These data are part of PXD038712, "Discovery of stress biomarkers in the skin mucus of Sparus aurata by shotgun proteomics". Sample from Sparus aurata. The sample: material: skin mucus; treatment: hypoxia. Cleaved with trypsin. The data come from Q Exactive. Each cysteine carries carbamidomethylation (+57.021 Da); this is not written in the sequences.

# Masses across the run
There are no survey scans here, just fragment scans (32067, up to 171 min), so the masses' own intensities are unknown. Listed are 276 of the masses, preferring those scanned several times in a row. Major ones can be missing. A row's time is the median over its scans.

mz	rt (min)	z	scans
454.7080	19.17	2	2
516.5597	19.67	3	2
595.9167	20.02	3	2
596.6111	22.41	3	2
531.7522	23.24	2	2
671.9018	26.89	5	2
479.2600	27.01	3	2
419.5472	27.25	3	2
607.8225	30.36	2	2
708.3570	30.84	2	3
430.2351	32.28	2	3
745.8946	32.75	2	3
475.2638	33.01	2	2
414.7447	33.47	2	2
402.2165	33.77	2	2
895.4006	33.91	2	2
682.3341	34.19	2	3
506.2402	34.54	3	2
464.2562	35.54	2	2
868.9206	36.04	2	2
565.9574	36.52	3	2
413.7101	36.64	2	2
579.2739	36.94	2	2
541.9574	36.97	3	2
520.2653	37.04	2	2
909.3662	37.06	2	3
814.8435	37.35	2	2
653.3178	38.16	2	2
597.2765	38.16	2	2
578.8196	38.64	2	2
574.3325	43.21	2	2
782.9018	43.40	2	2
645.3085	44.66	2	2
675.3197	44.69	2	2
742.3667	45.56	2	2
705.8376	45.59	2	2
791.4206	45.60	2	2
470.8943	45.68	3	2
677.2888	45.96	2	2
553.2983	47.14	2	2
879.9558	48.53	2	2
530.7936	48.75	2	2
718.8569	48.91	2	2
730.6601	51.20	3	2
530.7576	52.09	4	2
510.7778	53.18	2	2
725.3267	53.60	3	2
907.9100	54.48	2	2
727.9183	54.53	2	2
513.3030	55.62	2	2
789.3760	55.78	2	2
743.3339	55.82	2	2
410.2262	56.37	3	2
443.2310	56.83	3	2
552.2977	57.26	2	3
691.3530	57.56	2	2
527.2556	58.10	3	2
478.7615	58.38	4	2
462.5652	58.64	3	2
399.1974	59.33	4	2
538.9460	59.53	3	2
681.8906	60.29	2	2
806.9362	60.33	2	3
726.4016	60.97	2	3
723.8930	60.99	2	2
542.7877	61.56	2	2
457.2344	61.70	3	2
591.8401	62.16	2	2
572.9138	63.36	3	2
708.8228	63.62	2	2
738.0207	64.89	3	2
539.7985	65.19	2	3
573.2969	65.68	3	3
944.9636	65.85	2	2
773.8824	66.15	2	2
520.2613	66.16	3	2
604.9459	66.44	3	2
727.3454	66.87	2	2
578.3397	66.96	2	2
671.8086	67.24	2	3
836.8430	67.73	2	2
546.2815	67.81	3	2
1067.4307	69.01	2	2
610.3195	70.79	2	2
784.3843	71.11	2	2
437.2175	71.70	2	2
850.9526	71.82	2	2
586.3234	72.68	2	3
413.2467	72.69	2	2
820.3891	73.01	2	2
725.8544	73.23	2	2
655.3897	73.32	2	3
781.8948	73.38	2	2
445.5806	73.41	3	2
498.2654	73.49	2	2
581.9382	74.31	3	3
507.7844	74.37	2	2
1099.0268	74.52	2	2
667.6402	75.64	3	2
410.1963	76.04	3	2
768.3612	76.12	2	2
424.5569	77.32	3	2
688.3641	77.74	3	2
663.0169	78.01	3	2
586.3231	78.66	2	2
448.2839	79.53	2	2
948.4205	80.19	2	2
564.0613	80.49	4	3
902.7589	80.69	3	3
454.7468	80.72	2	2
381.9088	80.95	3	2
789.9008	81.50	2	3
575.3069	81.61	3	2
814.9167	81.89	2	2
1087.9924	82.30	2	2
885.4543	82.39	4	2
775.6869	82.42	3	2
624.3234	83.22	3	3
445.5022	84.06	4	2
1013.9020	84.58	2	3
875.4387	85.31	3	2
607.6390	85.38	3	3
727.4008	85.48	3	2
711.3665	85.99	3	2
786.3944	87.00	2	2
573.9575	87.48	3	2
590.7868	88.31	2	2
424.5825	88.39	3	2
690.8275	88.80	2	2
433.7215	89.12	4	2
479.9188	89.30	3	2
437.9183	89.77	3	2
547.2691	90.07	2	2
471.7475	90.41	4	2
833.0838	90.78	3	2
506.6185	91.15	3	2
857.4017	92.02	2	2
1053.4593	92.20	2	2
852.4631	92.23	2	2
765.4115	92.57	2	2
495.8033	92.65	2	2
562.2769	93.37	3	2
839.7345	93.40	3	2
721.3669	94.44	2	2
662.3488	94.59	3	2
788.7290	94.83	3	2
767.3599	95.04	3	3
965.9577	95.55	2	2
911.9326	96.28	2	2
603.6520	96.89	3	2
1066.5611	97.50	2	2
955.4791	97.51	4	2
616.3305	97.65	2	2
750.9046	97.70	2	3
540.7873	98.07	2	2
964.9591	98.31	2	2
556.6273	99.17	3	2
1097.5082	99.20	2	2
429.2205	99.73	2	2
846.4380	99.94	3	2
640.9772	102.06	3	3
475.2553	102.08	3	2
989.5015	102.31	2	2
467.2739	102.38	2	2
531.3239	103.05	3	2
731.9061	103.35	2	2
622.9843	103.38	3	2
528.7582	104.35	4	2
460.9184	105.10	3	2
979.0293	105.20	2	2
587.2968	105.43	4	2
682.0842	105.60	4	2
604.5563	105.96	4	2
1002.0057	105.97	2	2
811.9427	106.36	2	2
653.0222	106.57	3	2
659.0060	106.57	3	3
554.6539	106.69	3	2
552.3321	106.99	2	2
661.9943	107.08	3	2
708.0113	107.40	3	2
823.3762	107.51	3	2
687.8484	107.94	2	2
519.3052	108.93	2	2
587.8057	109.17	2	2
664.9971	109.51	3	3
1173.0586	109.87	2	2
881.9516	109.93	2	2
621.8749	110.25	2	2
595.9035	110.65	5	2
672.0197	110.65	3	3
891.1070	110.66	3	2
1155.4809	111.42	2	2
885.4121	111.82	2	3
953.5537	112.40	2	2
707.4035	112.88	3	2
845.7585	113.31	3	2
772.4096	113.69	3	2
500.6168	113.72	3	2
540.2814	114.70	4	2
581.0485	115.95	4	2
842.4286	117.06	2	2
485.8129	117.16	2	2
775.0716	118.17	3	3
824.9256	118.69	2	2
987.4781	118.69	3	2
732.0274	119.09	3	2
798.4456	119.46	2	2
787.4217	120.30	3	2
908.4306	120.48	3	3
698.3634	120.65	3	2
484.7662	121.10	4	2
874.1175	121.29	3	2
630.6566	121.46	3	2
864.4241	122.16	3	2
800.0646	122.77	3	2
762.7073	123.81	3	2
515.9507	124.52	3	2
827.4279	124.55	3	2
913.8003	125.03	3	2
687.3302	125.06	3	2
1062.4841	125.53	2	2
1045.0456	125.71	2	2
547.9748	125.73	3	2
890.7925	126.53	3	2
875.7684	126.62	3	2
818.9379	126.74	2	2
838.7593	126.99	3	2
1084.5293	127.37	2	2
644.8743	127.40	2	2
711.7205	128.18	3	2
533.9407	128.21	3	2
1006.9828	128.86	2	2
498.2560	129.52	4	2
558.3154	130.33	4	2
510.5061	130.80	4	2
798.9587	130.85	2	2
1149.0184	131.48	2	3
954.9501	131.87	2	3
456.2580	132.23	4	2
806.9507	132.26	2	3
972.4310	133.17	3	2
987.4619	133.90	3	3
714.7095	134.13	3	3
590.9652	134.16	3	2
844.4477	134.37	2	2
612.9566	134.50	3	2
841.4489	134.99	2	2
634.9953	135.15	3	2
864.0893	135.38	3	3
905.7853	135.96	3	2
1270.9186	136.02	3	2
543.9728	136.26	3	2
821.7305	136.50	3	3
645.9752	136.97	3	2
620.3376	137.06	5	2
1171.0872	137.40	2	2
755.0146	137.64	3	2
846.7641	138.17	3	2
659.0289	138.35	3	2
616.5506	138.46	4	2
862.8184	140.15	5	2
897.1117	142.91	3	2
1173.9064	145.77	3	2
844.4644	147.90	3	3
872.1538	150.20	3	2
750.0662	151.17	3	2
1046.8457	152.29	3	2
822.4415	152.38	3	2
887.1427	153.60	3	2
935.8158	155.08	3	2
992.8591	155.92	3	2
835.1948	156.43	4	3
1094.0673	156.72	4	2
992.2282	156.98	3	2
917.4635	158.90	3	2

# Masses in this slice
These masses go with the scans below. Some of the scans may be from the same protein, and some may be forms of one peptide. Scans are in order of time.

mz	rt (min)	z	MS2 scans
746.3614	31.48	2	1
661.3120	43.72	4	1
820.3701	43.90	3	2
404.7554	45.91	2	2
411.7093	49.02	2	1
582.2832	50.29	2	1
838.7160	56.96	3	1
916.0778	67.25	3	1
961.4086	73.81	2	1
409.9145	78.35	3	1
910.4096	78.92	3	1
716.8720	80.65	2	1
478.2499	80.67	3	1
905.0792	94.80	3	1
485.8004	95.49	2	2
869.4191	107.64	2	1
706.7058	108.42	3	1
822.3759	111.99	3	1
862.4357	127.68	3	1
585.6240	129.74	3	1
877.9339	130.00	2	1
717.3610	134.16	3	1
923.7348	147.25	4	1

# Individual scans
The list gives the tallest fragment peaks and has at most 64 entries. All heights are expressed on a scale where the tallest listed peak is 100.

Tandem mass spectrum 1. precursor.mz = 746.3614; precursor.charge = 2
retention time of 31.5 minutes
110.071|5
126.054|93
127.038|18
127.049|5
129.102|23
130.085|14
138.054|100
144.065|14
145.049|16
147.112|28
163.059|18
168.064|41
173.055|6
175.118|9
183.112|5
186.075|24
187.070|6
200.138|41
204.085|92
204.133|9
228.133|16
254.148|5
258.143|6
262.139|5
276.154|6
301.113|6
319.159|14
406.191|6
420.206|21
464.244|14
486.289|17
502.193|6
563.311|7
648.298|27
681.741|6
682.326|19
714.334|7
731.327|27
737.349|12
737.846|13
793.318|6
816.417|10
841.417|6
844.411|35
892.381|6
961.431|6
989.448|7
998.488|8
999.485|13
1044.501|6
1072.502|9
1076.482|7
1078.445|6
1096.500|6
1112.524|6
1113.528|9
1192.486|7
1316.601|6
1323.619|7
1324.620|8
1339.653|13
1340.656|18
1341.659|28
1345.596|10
Candidate: REGTGTELPMTGDK (prob. 0.90)
Matched peaks:
m/z 147.112: y1 +K
m/z 262.139: y2 +D
m/z 319.159: y3 +G
m/z 420.206: y4 +T
m/z 648.298: y6 +PM
m/z 731.327: b7
m/z 844.411: b8 +L
m/z 1072.502: b10 +PM
m/z 1345.596: b13 +TGD
m/z 129.102: y1-H2O
m/z 130.085: y1-NH3
m/z 816.417: a8
m/z 1044.501: a10
m/z 737.349: parent-H2O++
m/z 737.846: parent-NH3++
m/z 502.193: internal PMTGD

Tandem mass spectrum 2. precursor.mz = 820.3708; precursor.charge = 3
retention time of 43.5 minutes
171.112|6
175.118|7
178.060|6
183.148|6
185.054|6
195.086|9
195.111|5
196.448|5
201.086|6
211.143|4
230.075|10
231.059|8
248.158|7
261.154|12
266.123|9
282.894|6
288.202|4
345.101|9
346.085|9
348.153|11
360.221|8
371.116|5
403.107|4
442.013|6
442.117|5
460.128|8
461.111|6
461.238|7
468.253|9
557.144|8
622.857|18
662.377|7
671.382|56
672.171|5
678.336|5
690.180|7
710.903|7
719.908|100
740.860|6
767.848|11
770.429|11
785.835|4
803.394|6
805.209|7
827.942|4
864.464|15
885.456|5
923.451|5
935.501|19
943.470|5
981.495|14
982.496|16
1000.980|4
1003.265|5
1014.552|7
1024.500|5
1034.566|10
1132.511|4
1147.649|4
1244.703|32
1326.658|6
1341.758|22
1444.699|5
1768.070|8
Candidate: GGDDDDDDDTPPPIVAPRPEHTK (prob. 0.99)
Matched peaks:
m/z 248.158: y2 +TK
m/z 864.464: y7
m/z 935.501: y8 +A
m/z 468.253: y8++
m/z 1034.566: y9 +V
m/z 1147.649: y10 +I
m/z 1244.703: y11 +P
m/z 622.857: y11++
m/z 1341.758: y12 +P
m/z 671.382: y12++
m/z 719.908: y13++ +P
m/z 770.429: y14++ +T
m/z 827.942: y15++ +D
m/z 885.456: y16++ +D
m/z 230.075: b3 +GGD
m/z 345.101: b4 +D
m/z 460.128: b5 +D
m/z 690.180: b7 +DD
m/z 805.209: b8 +D
m/z 662.377: y12-H2O++
m/z 710.903: y13-H2O++
m/z 442.117: b5-H2O
m/z 557.144: b6-H2O
m/z 672.171: b7-H2O
m/z 1003.265: b10-H2O
m/z 171.112: internal VA
m/z 183.148: internal PI-CO
m/z 195.111: internal PP
m/z 211.143: internal PI
m/z 231.059: internal DD
m/z 346.085: internal DDD
m/z 403.107: internal GDDD
m/z 461.111: internal DDDD

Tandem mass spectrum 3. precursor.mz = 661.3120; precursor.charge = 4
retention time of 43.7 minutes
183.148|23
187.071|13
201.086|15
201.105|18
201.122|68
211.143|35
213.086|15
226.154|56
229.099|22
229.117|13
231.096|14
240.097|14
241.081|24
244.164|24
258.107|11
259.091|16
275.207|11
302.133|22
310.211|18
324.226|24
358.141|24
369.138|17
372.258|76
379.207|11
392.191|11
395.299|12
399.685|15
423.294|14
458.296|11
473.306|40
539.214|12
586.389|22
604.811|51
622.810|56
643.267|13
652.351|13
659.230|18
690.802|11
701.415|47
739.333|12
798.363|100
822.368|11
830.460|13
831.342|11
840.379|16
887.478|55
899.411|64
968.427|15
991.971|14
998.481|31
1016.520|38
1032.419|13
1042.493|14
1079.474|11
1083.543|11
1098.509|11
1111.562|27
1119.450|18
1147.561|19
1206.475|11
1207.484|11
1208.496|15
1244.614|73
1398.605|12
Candidate: TAEEQTSEGQHSIPMEGEDITPKK (prob. 0.98)
Matched peaks:
m/z 275.207: y2 +KK
m/z 372.258: y3 +P
m/z 473.306: y4 +T
m/z 586.389: y5 +I
m/z 701.415: y6 +D
m/z 830.460: y7 +E
m/z 887.478: y8 +G
m/z 1016.520: y9 +E
m/z 1147.561: y10 +M
m/z 1244.614: y11 +P
m/z 622.810: y11++
m/z 991.971: y18++
m/z 1042.493: y19++ +T
m/z 302.133: b3 +TAE
m/z 643.267: b12++
m/z 1398.605: b13 +I
m/z 690.802: b13-H2O++
m/z 739.333: b14-H2O++
m/z 358.141: internal PME
m/z 659.230: internal PMEGED
Apparently also in the isolation window: ISSGGSSMSM(+15.99)FGR, 2+, precursor 660.29. Ions: b2 201.122, y3 379.207, y7 831.342, y10 1032.419, y11 1119.450, y12 1206.475

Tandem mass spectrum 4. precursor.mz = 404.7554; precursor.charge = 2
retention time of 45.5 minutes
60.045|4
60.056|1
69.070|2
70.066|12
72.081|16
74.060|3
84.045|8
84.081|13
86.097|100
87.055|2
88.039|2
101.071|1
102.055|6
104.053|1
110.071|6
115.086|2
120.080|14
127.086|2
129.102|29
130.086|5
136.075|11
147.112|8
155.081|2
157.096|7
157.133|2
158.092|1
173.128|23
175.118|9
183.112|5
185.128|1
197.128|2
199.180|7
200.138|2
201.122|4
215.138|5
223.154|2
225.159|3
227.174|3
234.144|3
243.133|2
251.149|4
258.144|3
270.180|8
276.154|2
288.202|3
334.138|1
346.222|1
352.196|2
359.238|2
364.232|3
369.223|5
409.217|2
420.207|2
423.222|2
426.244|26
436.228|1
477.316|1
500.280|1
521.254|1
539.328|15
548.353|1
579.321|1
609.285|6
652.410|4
Candidate: GVILGPPR (prob. 0.99)
Matched peaks:
m/z 175.118: y1 +R
m/z 369.223: y3 +PP
m/z 426.244: y4 +G
m/z 539.328: y5 +L
m/z 652.410: y6 +I
m/z 157.096: b2 +GV
m/z 270.180: b3 +I
m/z 158.092: y1-NH3
m/z 352.196: y3-NH3
m/z 409.217: y4-NH3
m/z 129.102: a2
m/z 127.086: internal GP-CO
m/z 155.081: internal GP
m/z 199.180: internal IL-CO
m/z 227.174: internal IL
m/z 70.066: imm. P
m/z 72.081: imm. V
m/z 86.097: imm. L/I
Apparently also in the isolation window: HLILAAATGESK, 3+, precursor 404.23. Ions: y1 147.112, y2 234.144, b2 251.149, b3 364.232, y4 420.207, b4 477.316, y5 521.254, b5 548.353

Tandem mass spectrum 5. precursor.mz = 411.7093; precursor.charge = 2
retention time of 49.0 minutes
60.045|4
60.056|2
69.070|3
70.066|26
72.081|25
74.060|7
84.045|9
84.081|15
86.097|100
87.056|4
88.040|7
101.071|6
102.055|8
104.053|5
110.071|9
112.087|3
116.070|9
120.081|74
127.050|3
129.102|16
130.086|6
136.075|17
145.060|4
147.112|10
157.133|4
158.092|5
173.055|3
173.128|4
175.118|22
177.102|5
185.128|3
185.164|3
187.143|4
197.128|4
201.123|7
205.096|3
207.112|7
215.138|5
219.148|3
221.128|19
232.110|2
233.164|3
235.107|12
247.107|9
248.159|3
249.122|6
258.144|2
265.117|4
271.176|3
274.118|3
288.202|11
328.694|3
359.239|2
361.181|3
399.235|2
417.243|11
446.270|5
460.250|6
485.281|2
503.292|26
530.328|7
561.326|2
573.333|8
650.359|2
Candidate: DGFGSALR (prob. 0.99)
Matched peaks:
m/z 175.118: y1 +R
m/z 288.202: y2 +L
m/z 359.239: y3 +A
m/z 446.270: y4 +S
m/z 503.292: y5 +G
m/z 650.359: y6 +F
m/z 173.055: b2 +DG
m/z 158.092: y1-NH3
m/z 271.176: y2-NH3
m/z 485.281: y5-H2O
m/z 88.040: a1
m/z 145.060: a2
m/z 157.133: internal AL-CO
m/z 177.102: internal GF-CO
m/z 185.128: internal AL
m/z 205.096: internal GF
m/z 60.045: imm. S
m/z 86.097: imm. L/I
m/z 112.087: imm. R-NH3
m/z 120.081: imm. F

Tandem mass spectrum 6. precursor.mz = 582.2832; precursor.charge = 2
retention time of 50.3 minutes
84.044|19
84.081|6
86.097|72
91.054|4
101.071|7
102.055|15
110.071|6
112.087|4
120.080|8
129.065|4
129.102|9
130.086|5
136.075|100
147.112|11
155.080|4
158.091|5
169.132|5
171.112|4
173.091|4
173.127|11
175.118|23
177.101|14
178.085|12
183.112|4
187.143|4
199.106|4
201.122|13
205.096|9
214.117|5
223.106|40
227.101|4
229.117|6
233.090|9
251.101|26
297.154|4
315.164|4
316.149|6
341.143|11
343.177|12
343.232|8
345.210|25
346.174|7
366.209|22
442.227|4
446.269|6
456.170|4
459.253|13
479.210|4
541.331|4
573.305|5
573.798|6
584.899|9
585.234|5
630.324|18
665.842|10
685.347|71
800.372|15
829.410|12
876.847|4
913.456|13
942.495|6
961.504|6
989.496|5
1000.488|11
Candidate: not identified

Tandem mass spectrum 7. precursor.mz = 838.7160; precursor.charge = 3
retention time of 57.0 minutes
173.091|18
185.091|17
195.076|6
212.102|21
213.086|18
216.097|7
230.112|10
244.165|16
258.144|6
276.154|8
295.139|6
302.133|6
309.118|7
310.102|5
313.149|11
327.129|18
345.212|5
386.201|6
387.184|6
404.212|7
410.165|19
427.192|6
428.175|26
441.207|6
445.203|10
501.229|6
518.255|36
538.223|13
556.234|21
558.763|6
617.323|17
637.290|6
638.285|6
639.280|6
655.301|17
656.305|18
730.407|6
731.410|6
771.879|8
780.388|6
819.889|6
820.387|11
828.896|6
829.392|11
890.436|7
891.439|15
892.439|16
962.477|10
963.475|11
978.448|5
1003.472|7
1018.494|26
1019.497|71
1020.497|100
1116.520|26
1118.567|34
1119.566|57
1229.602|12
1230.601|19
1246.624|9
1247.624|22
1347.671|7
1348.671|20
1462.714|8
Against scan 3, the neutral mass is about 128.09 Da lighter. The peaks in common include that scan's b3. Moved by the same mass, divided by the ion's charge: scan 3's y3 to 244.165 (y2 here), y4 to 345.212 (y3 here), y11 to 1116.520 (y10 here), y11++ to 558.763 (y10++ here), y19++ to 978.448 (y18++ here).
Candidate: TAEEQTSEGQHSIPMEGEDITPK (prob. 0.90)
Matched peaks:
m/z 244.165: y2 +PK
m/z 345.212: y3 +T
m/z 1116.520: y10
m/z 558.763: y10++
m/z 1229.602: y11 +I
m/z 819.889: y15++
m/z 978.448: y18++ +TSE
m/z 173.091: b2 +TA
m/z 302.133: b3 +E
m/z 501.229: y9-H2O++

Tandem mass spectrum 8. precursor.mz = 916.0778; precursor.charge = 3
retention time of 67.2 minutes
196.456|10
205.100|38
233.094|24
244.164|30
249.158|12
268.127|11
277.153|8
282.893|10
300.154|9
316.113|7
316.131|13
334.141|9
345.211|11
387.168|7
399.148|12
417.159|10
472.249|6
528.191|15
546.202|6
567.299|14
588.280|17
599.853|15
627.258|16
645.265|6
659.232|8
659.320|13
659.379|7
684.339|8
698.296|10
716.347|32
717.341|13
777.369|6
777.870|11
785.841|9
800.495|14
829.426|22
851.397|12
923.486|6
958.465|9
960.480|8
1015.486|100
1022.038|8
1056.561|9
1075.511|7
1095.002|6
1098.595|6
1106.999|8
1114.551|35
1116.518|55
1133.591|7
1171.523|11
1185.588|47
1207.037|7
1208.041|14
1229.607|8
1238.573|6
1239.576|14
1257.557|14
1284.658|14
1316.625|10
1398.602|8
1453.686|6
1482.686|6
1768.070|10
Relative to scan 7, the neutral mass is about 232.09 Da heavier. The peaks in common include scan 7's y2, y3, y10 and y11.
Candidate: TMTAEEQTSEGQHSIPMEGEDITPK (prob. 0.90)
Matched peaks:
m/z 244.164: y2 +PK
m/z 345.211: y3 +T
m/z 1116.518: y10
m/z 1229.607: y11 +I
m/z 1316.625: y12 +S
m/z 1453.686: y13 +H
m/z 1106.999: y20++
m/z 1171.523: y21++ +E
m/z 1207.037: y22++ +A
m/z 1257.557: y23++ +T
m/z 233.094: b2 +TM
m/z 334.141: b3 +T
m/z 316.131: b3-H2O
m/z 387.168: b4-H2O
m/z 205.100: a2
m/z 316.113: internal EGE
m/z 659.232: internal PMEGED

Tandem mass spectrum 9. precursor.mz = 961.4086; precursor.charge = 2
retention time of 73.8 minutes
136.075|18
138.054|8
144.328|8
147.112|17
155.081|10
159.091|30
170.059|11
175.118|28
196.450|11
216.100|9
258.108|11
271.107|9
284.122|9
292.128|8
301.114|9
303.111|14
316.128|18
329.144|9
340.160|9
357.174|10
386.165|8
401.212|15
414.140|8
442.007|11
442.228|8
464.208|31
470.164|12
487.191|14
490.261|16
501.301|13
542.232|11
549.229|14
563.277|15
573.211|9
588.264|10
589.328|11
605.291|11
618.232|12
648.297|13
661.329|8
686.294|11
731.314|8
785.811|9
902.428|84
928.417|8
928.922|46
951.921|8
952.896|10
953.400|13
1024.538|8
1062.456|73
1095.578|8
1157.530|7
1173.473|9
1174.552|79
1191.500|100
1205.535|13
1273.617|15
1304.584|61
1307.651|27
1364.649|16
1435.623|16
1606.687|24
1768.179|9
Candidate: WEGNMIECPNQVSSDR (prob. 0.99)
Matched peaks:
m/z 175.118: y1 +R
m/z 464.208: y4 +SSD
m/z 563.277: y5 +V
m/z 902.428: y8 +PNQ
m/z 1062.456: y9 +C
m/z 1191.500: y10 +E
m/z 1304.584: y11 +I
m/z 1435.623: y12 +M
m/z 1606.687: y14 +GN
m/z 316.128: b2 +WE
m/z 487.191: b4 +GN
m/z 618.232: b5 +M
m/z 731.314: b6 +I
m/z 470.164: b4-NH3
m/z 952.896: parent-NH3++
m/z 301.114: internal EGN
m/z 303.111: internal GNM
m/z 340.160: internal PNQ
m/z 159.091: imm. W
m/z 953.400: parent-NH3++ isotope

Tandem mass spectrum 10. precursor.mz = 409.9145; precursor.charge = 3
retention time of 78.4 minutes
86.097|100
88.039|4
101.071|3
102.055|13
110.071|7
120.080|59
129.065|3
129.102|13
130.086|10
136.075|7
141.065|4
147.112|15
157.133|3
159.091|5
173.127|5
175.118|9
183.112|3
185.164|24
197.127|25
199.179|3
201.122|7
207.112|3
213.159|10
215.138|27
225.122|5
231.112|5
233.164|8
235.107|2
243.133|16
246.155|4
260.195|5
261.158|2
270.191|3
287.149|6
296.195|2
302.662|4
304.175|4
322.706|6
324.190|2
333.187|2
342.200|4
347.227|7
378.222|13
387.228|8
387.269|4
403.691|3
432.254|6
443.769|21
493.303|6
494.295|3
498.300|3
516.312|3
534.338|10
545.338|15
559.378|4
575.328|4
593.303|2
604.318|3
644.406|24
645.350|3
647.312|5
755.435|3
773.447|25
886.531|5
Candidate: ELVLEVIREK (prob. 0.99)
Matched peaks:
m/z 147.112: y1 +K
m/z 432.254: y3 +RE
m/z 545.338: y4 +I
m/z 644.406: y5 +V
m/z 322.706: y5++
m/z 773.447: y6 +E
m/z 387.228: y6++
m/z 886.531: y7 +L
m/z 443.769: y7++
m/z 493.303: y8++ +V
m/z 243.133: b2 +EL
m/z 342.200: b3 +V
m/z 129.102: y1-H2O
m/z 130.086: y1-NH3
m/z 755.435: y6-H2O
m/z 378.222: y6-H2O++
m/z 225.122: b2-H2O
m/z 324.190: b3-H2O
m/z 102.055: a1
m/z 215.138: a2
m/z 185.164: internal LV-CO
m/z 213.159: internal LV
m/z 270.191: internal IR
m/z 498.300: internal EVIR
m/z 86.097: imm. L/I

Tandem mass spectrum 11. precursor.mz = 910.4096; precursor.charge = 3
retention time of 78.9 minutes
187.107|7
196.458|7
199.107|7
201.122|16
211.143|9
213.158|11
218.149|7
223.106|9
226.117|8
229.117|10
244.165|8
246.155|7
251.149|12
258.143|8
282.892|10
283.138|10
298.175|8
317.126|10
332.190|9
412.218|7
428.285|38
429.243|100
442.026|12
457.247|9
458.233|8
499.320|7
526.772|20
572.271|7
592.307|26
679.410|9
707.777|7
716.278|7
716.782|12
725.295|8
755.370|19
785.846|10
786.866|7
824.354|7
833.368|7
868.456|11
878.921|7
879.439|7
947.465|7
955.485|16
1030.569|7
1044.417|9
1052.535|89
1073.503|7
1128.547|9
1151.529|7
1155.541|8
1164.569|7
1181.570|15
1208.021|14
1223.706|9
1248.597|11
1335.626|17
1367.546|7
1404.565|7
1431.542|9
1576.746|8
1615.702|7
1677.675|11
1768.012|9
Candidate: MGGEAM(+15.99)SHLNSSSGSVEPSLYYPGQK (prob. 0.65) / M(+15.99)GGEAMSHLNSSSGSVEPSLYYPGQK (prob. 0.25)
Matched peaks under the best match:
m/z 332.190: y3 +GQK
m/z 429.243: y4 +P
m/z 592.307: y5 +Y
m/z 755.370: y6 +Y
m/z 868.456: y7 +L
m/z 955.485: y8 +S
m/z 1052.535: y9 +P
m/z 526.772: y9++
m/z 1181.570: y10 +E
m/z 1044.417: b10
m/z 725.295: b15++
m/z 1677.675: b17 +VE
m/z 258.143: y2-NH3
m/z 412.218: y4-NH3
m/z 1431.542: b15-H2O
m/z 716.278: b15-H2O++
m/z 716.782: b15-NH3++
m/z 187.107: internal SV
m/z 201.122: internal SL
m/z 229.117: internal VE
m/z 251.149: internal HL
m/z 283.138: internal PGQ
m/z 298.175: internal PSL

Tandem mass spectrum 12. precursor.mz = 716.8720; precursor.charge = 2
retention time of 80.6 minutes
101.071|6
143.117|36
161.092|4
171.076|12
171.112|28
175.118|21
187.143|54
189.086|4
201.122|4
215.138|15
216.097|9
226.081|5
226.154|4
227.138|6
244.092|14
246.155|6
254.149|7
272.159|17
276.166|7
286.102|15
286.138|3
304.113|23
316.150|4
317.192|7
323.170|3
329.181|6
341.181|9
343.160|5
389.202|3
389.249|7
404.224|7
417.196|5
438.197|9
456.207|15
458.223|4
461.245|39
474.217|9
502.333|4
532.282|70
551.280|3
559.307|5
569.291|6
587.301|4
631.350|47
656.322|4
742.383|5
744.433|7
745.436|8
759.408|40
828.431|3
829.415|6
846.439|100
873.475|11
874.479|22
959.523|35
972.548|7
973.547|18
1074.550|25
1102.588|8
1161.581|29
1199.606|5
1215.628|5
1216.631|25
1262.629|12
Candidate: GLTSDLSQVAGSAAR (prob. 0.99)
Matched peaks:
m/z 175.118: y1 +R
m/z 246.155: y2 +A
m/z 317.192: y3 +A
m/z 404.224: y4 +S
m/z 461.245: y5 +G
m/z 532.282: y6 +A
m/z 631.350: y7 +V
m/z 759.408: y8 +Q
m/z 846.439: y9 +S
m/z 959.523: y10 +L
m/z 1074.550: y11 +D
m/z 1161.581: y12 +S
m/z 1262.629: y13 +T
m/z 171.112: b2 +GL
m/z 272.159: b3 +T
m/z 474.217: b5 +SD
m/z 587.301: b6 +L
m/z 742.383: y8-NH3
m/z 828.431: y9-H2O
m/z 829.415: y9-NH3
m/z 254.149: b3-H2O
m/z 341.181: b4-H2O
m/z 456.207: b5-H2O
m/z 569.291: b6-H2O
m/z 656.322: b7-H2O
m/z 143.117: a2
m/z 559.307: a6
m/z 161.092: internal TS-CO
m/z 171.076: internal TS-H2O
m/z 187.143: internal LT-CO
m/z 189.086: internal TS
m/z 201.122: internal LS
m/z 215.138: internal LT
m/z 216.097: internal SQ
m/z 286.102: internal TSD-H2O
m/z 304.113: internal TSD
m/z 316.150: internal SDL
m/z 329.181: internal LSQ
m/z 417.196: internal LTSD
m/z 101.071: imm. Q

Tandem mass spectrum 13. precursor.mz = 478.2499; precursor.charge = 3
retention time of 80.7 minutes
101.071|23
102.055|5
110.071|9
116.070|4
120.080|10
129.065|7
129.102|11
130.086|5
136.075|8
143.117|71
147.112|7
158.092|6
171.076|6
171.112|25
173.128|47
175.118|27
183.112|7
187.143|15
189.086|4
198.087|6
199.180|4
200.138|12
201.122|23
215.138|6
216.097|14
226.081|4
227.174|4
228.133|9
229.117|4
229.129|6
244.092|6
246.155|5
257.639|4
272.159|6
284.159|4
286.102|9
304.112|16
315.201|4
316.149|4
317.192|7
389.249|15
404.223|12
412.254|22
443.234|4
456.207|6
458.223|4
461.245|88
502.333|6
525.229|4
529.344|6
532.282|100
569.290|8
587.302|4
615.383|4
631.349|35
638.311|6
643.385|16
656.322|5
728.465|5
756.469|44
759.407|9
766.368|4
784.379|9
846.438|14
Same neutral mass as scan 12, in a different charge state and at about the same time. Shared peaks include scan 12's y2, y3, y4, y5, y6, y7, y8 and y9.
Candidate: GLTSDLSQVAGSAAR (prob. 0.99)
Matched peaks:
m/z 175.118: y1 +R
m/z 246.155: y2 +A
m/z 317.192: y3 +A
m/z 404.223: y4 +S
m/z 461.245: y5 +G
m/z 532.282: y6 +A
m/z 631.349: y7 +V
m/z 759.407: y8 +Q
m/z 846.438: y9 +S
m/z 171.112: b2 +GL
m/z 272.159: b3 +T
m/z 587.302: b6 +SDL
m/z 158.092: y1-NH3
m/z 229.129: y2-NH3
m/z 443.234: y5-H2O
m/z 257.639: y6-H2O++
m/z 456.207: b5-H2O
m/z 569.290: b6-H2O
m/z 656.322: b7-H2O
m/z 784.379: b8-H2O
m/z 143.117: a2
m/z 129.065: internal AG
m/z 171.076: internal TS-H2O
m/z 173.128: internal LS-CO
m/z 183.112: internal LS-H2O
m/z 187.143: internal LT-CO
m/z 189.086: internal TS
m/z 198.087: internal SQ-H2O
m/z 200.138: internal QV-CO
m/z 201.122: internal LS
m/z 215.138: internal LT
m/z 216.097: internal SQ
m/z 228.133: internal QV
m/z 229.117: internal DL
m/z 286.102: internal TSD-H2O
m/z 304.112: internal TSD
m/z 316.149: internal SDL
m/z 101.071: imm. Q

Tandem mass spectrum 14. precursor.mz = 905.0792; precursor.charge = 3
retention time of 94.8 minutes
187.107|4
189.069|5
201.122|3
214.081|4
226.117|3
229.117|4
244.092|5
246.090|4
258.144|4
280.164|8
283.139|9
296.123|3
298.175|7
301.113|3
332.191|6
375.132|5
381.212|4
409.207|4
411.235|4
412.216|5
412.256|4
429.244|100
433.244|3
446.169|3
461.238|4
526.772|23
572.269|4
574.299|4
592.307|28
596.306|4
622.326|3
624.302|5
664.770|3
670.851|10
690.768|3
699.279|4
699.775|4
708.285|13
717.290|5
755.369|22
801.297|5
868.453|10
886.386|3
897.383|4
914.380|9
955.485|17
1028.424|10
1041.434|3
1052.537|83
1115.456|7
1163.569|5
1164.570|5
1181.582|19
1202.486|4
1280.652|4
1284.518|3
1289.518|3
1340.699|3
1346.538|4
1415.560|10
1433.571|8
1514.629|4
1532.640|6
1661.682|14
Candidate: MGGEAMSHLNSSSGSVEPSLYYPGQK (prob. 0.99)
Matched peaks:
m/z 332.191: y3 +GQK
m/z 429.244: y4 +P
m/z 592.307: y5 +Y
m/z 755.369: y6 +Y
m/z 868.453: y7 +L
m/z 955.485: y8 +S
m/z 1052.537: y9 +P
m/z 526.772: y9++
m/z 1181.582: y10 +E
m/z 1280.652: y11 +V
m/z 189.069: b2 +MG
m/z 246.090: b3 +G
m/z 375.132: b4 +E
m/z 446.169: b5 +A
m/z 801.297: b8 +MSH
m/z 914.380: b9 +L
m/z 1028.424: b10 +N
m/z 1115.456: b11 +S
m/z 1202.486: b12 +S
m/z 1289.518: b13 +S
m/z 1346.538: b14 +G
m/z 1433.571: b15 +S
m/z 717.290: b15++
m/z 1532.640: b16 +V
m/z 1661.682: b17 +E
m/z 258.144: y2-NH3
m/z 411.235: y4-H2O
m/z 412.216: y4-NH3
m/z 1163.569: y10-H2O
m/z 664.770: b14-H2O++
m/z 1415.560: b15-H2O
m/z 708.285: b15-H2O++
m/z 1514.629: b16-H2O
m/z 886.386: a9
m/z 187.107: internal SV
m/z 201.122: internal SL
m/z 229.117: internal VE
m/z 244.092: internal GGE
m/z 280.164: internal PSL-H2O
m/z 283.139: internal PGQ
m/z 298.175: internal PSL
m/z 461.238: internal PSLY
m/z 624.302: internal PSLYY
m/z 1164.570: y10-H2O isotope

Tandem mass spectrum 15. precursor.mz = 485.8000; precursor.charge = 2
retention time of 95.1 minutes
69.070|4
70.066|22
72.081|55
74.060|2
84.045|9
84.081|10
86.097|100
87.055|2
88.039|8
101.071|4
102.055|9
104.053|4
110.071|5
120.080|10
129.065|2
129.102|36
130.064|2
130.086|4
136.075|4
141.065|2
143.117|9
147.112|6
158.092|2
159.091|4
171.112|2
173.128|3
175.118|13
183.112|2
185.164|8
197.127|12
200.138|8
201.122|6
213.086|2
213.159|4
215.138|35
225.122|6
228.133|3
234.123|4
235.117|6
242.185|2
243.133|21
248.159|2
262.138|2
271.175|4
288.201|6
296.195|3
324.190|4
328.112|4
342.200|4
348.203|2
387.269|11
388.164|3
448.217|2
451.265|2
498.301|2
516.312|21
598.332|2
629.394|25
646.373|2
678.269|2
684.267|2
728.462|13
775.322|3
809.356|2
Against scan 10, the neutral mass is about 257.14 Da lighter. Recurring here: scan 10's b2 and b3. Shifted by that mass: scan 10's y3 to 175.118 (y1 here), y4 to 288.201 (y2 here), y5 to 387.269 (y3 here), y6 to 516.312 (y4 here), y7 to 629.394 (y5 here).
Candidate: ELVLEVIR (prob. 0.99)
Matched peaks:
m/z 175.118: y1 +R
m/z 288.201: y2 +I
m/z 387.269: y3 +V
m/z 516.312: y4 +E
m/z 629.394: y5 +L
m/z 728.462: y6 +V
m/z 243.133: b2 +EL
m/z 342.200: b3 +V
m/z 158.092: y1-NH3
m/z 271.175: y2-NH3
m/z 498.301: y4-H2O
m/z 225.122: b2-H2O
m/z 324.190: b3-H2O
m/z 102.055: a1
m/z 215.138: a2
m/z 185.164: internal LV-CO
m/z 213.159: internal LV
m/z 72.081: imm. V
m/z 84.045: imm. E-H2O
m/z 86.097: imm. L/I

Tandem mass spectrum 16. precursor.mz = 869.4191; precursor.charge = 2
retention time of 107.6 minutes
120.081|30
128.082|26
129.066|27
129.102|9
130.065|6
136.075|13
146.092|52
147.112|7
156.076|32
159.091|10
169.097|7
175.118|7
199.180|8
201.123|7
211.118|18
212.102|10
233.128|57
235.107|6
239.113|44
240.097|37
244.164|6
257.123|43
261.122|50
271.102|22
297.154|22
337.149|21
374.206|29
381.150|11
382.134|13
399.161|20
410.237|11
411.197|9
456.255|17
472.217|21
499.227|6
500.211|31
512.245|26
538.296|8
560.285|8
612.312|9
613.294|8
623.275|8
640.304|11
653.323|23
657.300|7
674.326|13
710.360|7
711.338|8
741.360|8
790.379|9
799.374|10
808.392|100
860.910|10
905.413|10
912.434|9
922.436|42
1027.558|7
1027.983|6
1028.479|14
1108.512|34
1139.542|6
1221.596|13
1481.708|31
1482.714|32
Candidate: QQPYLWNPAQIQDH (prob. 0.99)
Matched peaks:
m/z 156.076: y1 +H
m/z 271.102: y2 +D
m/z 399.161: y3 +Q
m/z 512.245: y4 +I
m/z 640.304: y5 +Q
m/z 711.338: y6 +A
m/z 808.392: y7 +P
m/z 922.436: y8 +N
m/z 1108.512: y9 +W
m/z 1221.596: y10 +L
m/z 1481.708: y12 +PY
m/z 741.360: y12++
m/z 257.123: b2 +QQ
m/z 381.150: y3-H2O
m/z 382.134: y3-NH3
m/z 623.275: y5-NH3
m/z 790.379: y7-H2O
m/z 905.413: y8-NH3
m/z 239.113: b2-H2O
m/z 240.097: b2-NH3
m/z 337.149: b3-NH3
m/z 499.227: b4-H2O
m/z 500.211: b4-NH3
m/z 612.312: b5-H2O
m/z 613.294: b5-NH3
m/z 799.374: b6-NH3
m/z 912.434: b7-H2O
m/z 860.910: parent-NH3++
m/z 169.097: internal PA
m/z 212.102: internal NP
m/z 233.128: internal PY-CO
m/z 261.122: internal PY
m/z 297.154: internal PAQ
m/z 374.206: internal PYL
m/z 410.237: internal PAQI
m/z 411.197: internal NPAQ
m/z 538.296: internal PAQIQ
m/z 560.285: internal PYLW
m/z 653.323: internal PAQIQD
m/z 674.326: internal PYLWN
m/z 136.075: imm. Y
m/z 159.091: imm. W
m/z 1482.714: y12 isotope

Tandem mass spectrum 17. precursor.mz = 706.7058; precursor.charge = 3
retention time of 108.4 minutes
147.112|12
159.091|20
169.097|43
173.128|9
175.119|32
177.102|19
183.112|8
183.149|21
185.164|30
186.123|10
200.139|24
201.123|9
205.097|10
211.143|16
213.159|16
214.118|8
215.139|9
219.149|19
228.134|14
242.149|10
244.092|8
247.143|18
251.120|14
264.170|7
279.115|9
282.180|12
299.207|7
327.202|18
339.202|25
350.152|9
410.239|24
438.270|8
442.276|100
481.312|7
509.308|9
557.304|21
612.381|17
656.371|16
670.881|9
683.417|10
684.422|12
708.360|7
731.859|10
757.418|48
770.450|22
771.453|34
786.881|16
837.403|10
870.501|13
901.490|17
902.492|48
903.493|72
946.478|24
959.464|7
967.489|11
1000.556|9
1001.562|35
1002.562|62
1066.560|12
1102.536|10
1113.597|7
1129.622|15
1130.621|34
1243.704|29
Candidate: LVNVTNASEMSTLTVDPAVR isolated at M+1 (prob. 0.90)
Matched peaks:
m/z 175.119: y1 +R
m/z 442.276: y4 +PAV
m/z 557.304: y5 +D
m/z 656.371: y6 +V
m/z 757.418: y7 +T
m/z 870.501: y8 +L
m/z 213.159: b2 +LV
m/z 327.202: b3 +N
m/z 786.881: y15-H2O++
m/z 837.403: y16-H2O++
m/z 509.308: b5-H2O
m/z 185.164: a2
m/z 299.207: a3

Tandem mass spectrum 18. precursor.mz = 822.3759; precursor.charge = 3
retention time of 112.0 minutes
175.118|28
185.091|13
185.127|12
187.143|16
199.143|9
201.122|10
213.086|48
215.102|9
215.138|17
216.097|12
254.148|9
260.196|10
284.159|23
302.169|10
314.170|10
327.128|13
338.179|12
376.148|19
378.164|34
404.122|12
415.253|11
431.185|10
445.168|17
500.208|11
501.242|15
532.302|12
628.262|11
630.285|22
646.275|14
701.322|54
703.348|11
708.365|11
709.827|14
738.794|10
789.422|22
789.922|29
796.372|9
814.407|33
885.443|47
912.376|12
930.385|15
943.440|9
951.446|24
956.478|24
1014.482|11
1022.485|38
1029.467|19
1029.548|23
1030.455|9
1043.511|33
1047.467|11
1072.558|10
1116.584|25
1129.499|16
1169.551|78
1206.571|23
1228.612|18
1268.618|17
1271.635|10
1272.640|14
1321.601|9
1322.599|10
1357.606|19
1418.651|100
Candidate: QSQSSQQSSVPDYSAALAEYYR (prob. 0.99)
Matched peaks:
m/z 175.118: y1 +R
m/z 338.179: y2 +Y
m/z 501.242: y3 +Y
m/z 630.285: y4 +E
m/z 701.322: y5 +A
m/z 814.407: y6 +L
m/z 885.443: y7 +A
m/z 956.478: y8 +A
m/z 1043.511: y9 +S
m/z 1206.571: y10 +Y
m/z 1321.601: y11 +D
m/z 1418.651: y12 +P
m/z 709.827: y12++
m/z 216.097: b2 +QS
m/z 431.185: b4 +QS
m/z 646.275: b6 +SQ
m/z 1047.467: b10
m/z 327.128: b3-NH3
m/z 500.208: b5-H2O
m/z 628.262: b6-H2O
m/z 930.385: b9-H2O
m/z 185.091: internal PD-CO
m/z 185.127: internal AL
m/z 213.086: internal PD
m/z 284.159: internal SVP
m/z 314.170: internal LAE
m/z 376.148: internal PDY
m/z 1322.599: y11 isotope

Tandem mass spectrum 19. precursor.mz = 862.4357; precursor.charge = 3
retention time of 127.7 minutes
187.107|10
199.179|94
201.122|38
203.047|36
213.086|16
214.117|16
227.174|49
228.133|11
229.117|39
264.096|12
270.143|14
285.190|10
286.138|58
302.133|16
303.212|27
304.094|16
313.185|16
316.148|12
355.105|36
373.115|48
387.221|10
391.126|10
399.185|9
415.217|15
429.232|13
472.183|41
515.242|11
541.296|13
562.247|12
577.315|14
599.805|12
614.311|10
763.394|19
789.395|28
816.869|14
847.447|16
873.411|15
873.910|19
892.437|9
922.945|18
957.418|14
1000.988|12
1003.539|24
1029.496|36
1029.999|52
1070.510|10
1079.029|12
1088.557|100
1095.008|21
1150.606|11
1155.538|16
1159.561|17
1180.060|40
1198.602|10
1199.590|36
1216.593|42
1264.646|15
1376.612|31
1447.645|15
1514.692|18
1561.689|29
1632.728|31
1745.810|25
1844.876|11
Candidate: ILSDVGGVVLANACGPCIGQWDRK (prob. 0.99)
Matched peaks:
m/z 303.212: y2 +RK
m/z 789.395: y6
m/z 1159.561: y9 +PCI
m/z 1376.612: y11 +CG
m/z 1447.645: y12 +A
m/z 1561.689: y13 +N
m/z 1632.728: y14 +A
m/z 816.869: y14++
m/z 1745.810: y15 +L
m/z 873.411: y15++
m/z 1844.876: y16 +V
m/z 922.945: y16++
m/z 1000.988: y18++ +GV
m/z 1029.496: y19++ +G
m/z 1079.029: y20++ +V
m/z 1180.060: y22++ +SD
m/z 227.174: b2 +IL
m/z 429.232: b4 +SD
m/z 1070.510: y20-NH3++
m/z 199.179: a2
m/z 214.117: internal VGG
m/z 302.133: internal SDV
m/z 313.185: internal VGGV
m/z 316.148: internal LSD
m/z 415.217: internal LSDV
m/z 873.910: y15++ isotope
m/z 1029.999: y19++ isotope

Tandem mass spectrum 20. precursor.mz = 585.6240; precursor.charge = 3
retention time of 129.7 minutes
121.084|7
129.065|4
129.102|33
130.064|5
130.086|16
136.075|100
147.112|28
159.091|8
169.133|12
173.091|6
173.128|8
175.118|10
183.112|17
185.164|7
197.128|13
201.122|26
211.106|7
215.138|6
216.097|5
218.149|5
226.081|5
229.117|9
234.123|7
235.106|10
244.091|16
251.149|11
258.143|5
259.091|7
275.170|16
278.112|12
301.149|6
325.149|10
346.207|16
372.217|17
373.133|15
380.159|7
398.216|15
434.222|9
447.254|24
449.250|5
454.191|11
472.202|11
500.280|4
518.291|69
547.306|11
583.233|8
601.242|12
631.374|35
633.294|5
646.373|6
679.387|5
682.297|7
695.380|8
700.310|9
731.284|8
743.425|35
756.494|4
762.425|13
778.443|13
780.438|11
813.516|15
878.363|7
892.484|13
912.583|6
Candidate: EVNEEVYNFLATAGAK (prob. 0.99)
Matched peaks:
m/z 147.112: y1 +K
m/z 218.149: y2 +A
m/z 275.170: y3 +G
m/z 346.207: y4 +A
m/z 447.254: y5 +T
m/z 518.291: y6 +A
m/z 631.374: y7 +L
m/z 778.443: y8 +F
m/z 892.484: y9 +N
m/z 229.117: b2 +EV
m/z 472.202: b4 +NE
m/z 601.242: b5 +E
m/z 700.310: b6 +V
m/z 129.102: y1-H2O
m/z 130.086: y1-NH3
m/z 258.143: y3-NH3
m/z 500.280: y6-H2O
m/z 211.106: b2-H2O
m/z 325.149: b3-H2O
m/z 454.191: b4-H2O
m/z 583.233: b5-H2O
m/z 682.297: b6-H2O
m/z 201.122: a2
m/z 129.065: internal AG
m/z 173.091: internal AT
m/z 216.097: internal NE-CO
m/z 226.081: internal NE-H2O
m/z 244.091: internal NE
m/z 259.091: internal EE
m/z 278.112: internal YN
m/z 301.149: internal ATAG
m/z 373.133: internal NEE
m/z 136.075: imm. Y

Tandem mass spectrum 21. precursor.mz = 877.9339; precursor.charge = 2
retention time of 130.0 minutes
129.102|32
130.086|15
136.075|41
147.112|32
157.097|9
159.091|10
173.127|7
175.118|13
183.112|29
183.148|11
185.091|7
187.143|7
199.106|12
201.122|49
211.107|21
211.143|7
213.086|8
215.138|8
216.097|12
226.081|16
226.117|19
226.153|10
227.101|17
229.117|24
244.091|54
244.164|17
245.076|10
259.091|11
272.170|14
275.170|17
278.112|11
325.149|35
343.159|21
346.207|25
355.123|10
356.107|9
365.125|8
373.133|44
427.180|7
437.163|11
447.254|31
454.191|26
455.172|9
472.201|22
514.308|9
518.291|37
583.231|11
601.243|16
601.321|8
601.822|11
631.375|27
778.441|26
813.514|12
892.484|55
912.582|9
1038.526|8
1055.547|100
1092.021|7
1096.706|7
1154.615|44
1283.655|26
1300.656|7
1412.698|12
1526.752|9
Same neutral mass as scan 20, at another charge and at about the same time. The peaks in common include scan 20's y1, y3, y4, y5, y6, y7, y8 and y9.
Candidate: EVNEEVYNFLATAGAK (prob. 0.99)
Matched peaks:
m/z 147.112: y1 +K
m/z 275.170: y3 +GA
m/z 346.207: y4 +A
m/z 447.254: y5 +T
m/z 518.291: y6 +A
m/z 631.375: y7 +L
m/z 778.441: y8 +F
m/z 892.484: y9 +N
m/z 1055.547: y10 +Y
m/z 1154.615: y11 +V
m/z 1283.655: y12 +E
m/z 1412.698: y13 +E
m/z 1526.752: y14 +N
m/z 229.117: b2 +EV
m/z 343.159: b3 +N
m/z 472.201: b4 +E
m/z 601.243: b5 +E
m/z 129.102: y1-H2O
m/z 130.086: y1-NH3
m/z 1038.526: y10-NH3
m/z 211.107: b2-H2O
m/z 325.149: b3-H2O
m/z 454.191: b4-H2O
m/z 455.172: b4-NH3
m/z 583.231: b5-H2O
m/z 201.122: a2
m/z 216.097: internal NE-CO
m/z 226.081: internal NE-H2O
m/z 244.091: internal NE
m/z 259.091: internal EE
m/z 278.112: internal YN
m/z 355.123: internal NEE-H2O
m/z 373.133: internal NEE
m/z 136.075: imm. Y

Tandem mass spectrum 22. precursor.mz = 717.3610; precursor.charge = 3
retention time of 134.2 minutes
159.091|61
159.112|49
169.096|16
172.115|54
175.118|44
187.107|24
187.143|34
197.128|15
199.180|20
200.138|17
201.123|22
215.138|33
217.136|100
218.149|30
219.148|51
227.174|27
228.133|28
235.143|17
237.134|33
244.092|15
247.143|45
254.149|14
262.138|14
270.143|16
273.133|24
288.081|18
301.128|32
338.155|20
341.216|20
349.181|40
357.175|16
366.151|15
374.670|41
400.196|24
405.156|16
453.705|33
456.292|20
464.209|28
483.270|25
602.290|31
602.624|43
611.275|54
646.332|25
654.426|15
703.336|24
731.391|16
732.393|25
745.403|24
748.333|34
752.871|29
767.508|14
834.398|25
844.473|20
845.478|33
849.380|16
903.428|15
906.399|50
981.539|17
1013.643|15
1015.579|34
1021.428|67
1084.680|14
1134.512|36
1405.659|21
Candidate: VFVHYVGTLLDGTHFDSSR (prob. 0.99)
Matched peaks:
m/z 175.118: y1 +R
m/z 349.181: y3 +SS
m/z 464.209: y4 +D
m/z 611.275: y5 +F
m/z 748.333: y6 +H
m/z 374.670: y6++
m/z 849.380: y7 +T
m/z 906.399: y8 +G
m/z 453.705: y8++
m/z 1021.428: y9 +D
m/z 1134.512: y10 +L
m/z 1405.659: y13 +GTL
m/z 703.336: y13++
m/z 752.871: y14++ +V
m/z 834.398: y15++ +Y
m/z 602.290: y16+++ +H
m/z 247.143: b2 +VF
m/z 483.270: b4 +VH
m/z 646.332: b5 +Y
m/z 745.403: b6 +V
m/z 219.148: a2
m/z 400.196: internal VHY
m/z 602.624: y16+++ isotope

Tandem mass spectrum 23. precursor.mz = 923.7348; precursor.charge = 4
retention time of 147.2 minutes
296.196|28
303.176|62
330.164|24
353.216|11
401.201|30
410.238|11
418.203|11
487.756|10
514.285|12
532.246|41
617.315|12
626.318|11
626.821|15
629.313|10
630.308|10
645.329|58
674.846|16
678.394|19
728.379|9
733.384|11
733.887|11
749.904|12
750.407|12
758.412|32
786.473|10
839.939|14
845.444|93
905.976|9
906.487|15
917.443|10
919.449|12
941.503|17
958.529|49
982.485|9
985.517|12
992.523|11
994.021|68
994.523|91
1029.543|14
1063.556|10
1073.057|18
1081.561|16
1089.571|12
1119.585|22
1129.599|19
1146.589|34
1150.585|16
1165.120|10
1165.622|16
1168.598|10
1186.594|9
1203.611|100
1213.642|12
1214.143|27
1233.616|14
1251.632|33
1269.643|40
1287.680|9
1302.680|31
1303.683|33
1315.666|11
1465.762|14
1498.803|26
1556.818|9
Candidate: SLEAIDVANSVTYALSAPPHVQIGDILMRPVEQAS (prob. 0.90)
Matched peaks:
m/z 630.308: y6
m/z 917.443: y8 +MR
m/z 1315.666: y12
m/z 1556.818: y14 +QI
m/z 994.021: y18++
m/z 1029.543: y19++ +A
m/z 1073.057: y20++ +S
m/z 1129.599: y21++ +L
m/z 1165.120: y22++ +A
m/z 330.164: b3 +SLE
m/z 401.201: b4 +A
m/z 514.285: b5 +I
m/z 629.313: b6 +D
m/z 728.379: b7 +V
m/z 985.517: y18-NH3++
m/z 982.485: b10-H2O
m/z 1081.561: b11-H2O
m/z 994.523: y18++ isotope
m/z 1165.622: y22++ isotope

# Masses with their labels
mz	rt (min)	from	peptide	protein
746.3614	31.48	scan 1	REGTGTELPMTGDK	FKBP4
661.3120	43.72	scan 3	TAEEQTSEGQHSIPMEGEDITPKK	FKBP4
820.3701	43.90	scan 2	GGDDDDDDDTPPPIVAPRPEHTK	PAK2
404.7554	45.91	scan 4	GVILGPPR	Ubiquitin-conjugating enzyme E2 variant 1 (A0A671UAJ3)
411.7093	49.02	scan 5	DGFGSALR	Far upstream element-binding protein 3-like (A0A671TP45)
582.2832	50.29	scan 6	no label	-
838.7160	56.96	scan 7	TAEEQTSEGQHSIPMEGEDITPK	FKBP4
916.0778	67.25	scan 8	TMTAEEQTSEGQHSIPMEGEDITPK	FKBP4
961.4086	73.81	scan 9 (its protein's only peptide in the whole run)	WEGNMIECPNQVSSDR	Uncharacterized LOC115589137 (A0A671TRU1) (rests on one peptide)
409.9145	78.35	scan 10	ELVLEVIREK	Far upstream element-binding protein 3-like (A0A671TP45)
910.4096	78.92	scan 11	MGGEAM(+15.99)SHLNSSSGSVEPSLYYPGQK (site uncertain)	Far upstream element-binding protein 3-like (A0A671TP45)
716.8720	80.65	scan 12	GLTSDLSQVAGSAAR	EIF3F
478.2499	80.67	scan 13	GLTSDLSQVAGSAAR	EIF3F
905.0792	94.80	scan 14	MGGEAMSHLNSSSGSVEPSLYYPGQK	Far upstream element-binding protein 3-like (A0A671TP45)
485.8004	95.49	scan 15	ELVLEVIR	Far upstream element-binding protein 3-like (A0A671TP45)
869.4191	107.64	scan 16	QQPYLWNPAQIQDH	Far upstream element-binding protein 3-like (A0A671TP45)
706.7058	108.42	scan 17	LVNVTNASEMSTLTVDPAVR isolated at M+1	FLNB
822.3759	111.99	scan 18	QSQSSQQSSVPDYSAALAEYYR	Far upstream element-binding protein 3-like (A0A671TP45)
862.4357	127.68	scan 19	ILSDVGGVVLANACGPCIGQWDRK	ACO2
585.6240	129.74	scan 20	EVNEEVYNFLATAGAK	ACO2
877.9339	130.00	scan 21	EVNEEVYNFLATAGAK	ACO2
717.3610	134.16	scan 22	VFVHYVGTLLDGTHFDSSR	FKBP4
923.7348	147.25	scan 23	SLEAIDVANSVTYALSAPPHVQIGDILMRPVEQAS	Dehydrogenase/reductase SDR family member 11 (A0A671TDC0)

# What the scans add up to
- Scans 1, 3, 7, 8 and 22: 5 peptides of peptidylprolyl isomerase (FKBP4, A0A671VQE1). These scans cover residues 4-29 and 39-71 of its 455 residues.
- Scans 5, 10, 11, 14, 15, 16 and 18: 6 peptides of Far upstream element-binding protein 3-like (LOC115581238, A0A671TP45). These scans cover residues 36-61, 230-239, 331-338 and 527-562 of its 562 residues.
- Scans 19, 20 and 21: 2 peptides of Aconitate hydratase, mitochondrial (ACO2, A0A671VX76). These scans cover residues 199-214 and 489-512 of its 863 residues.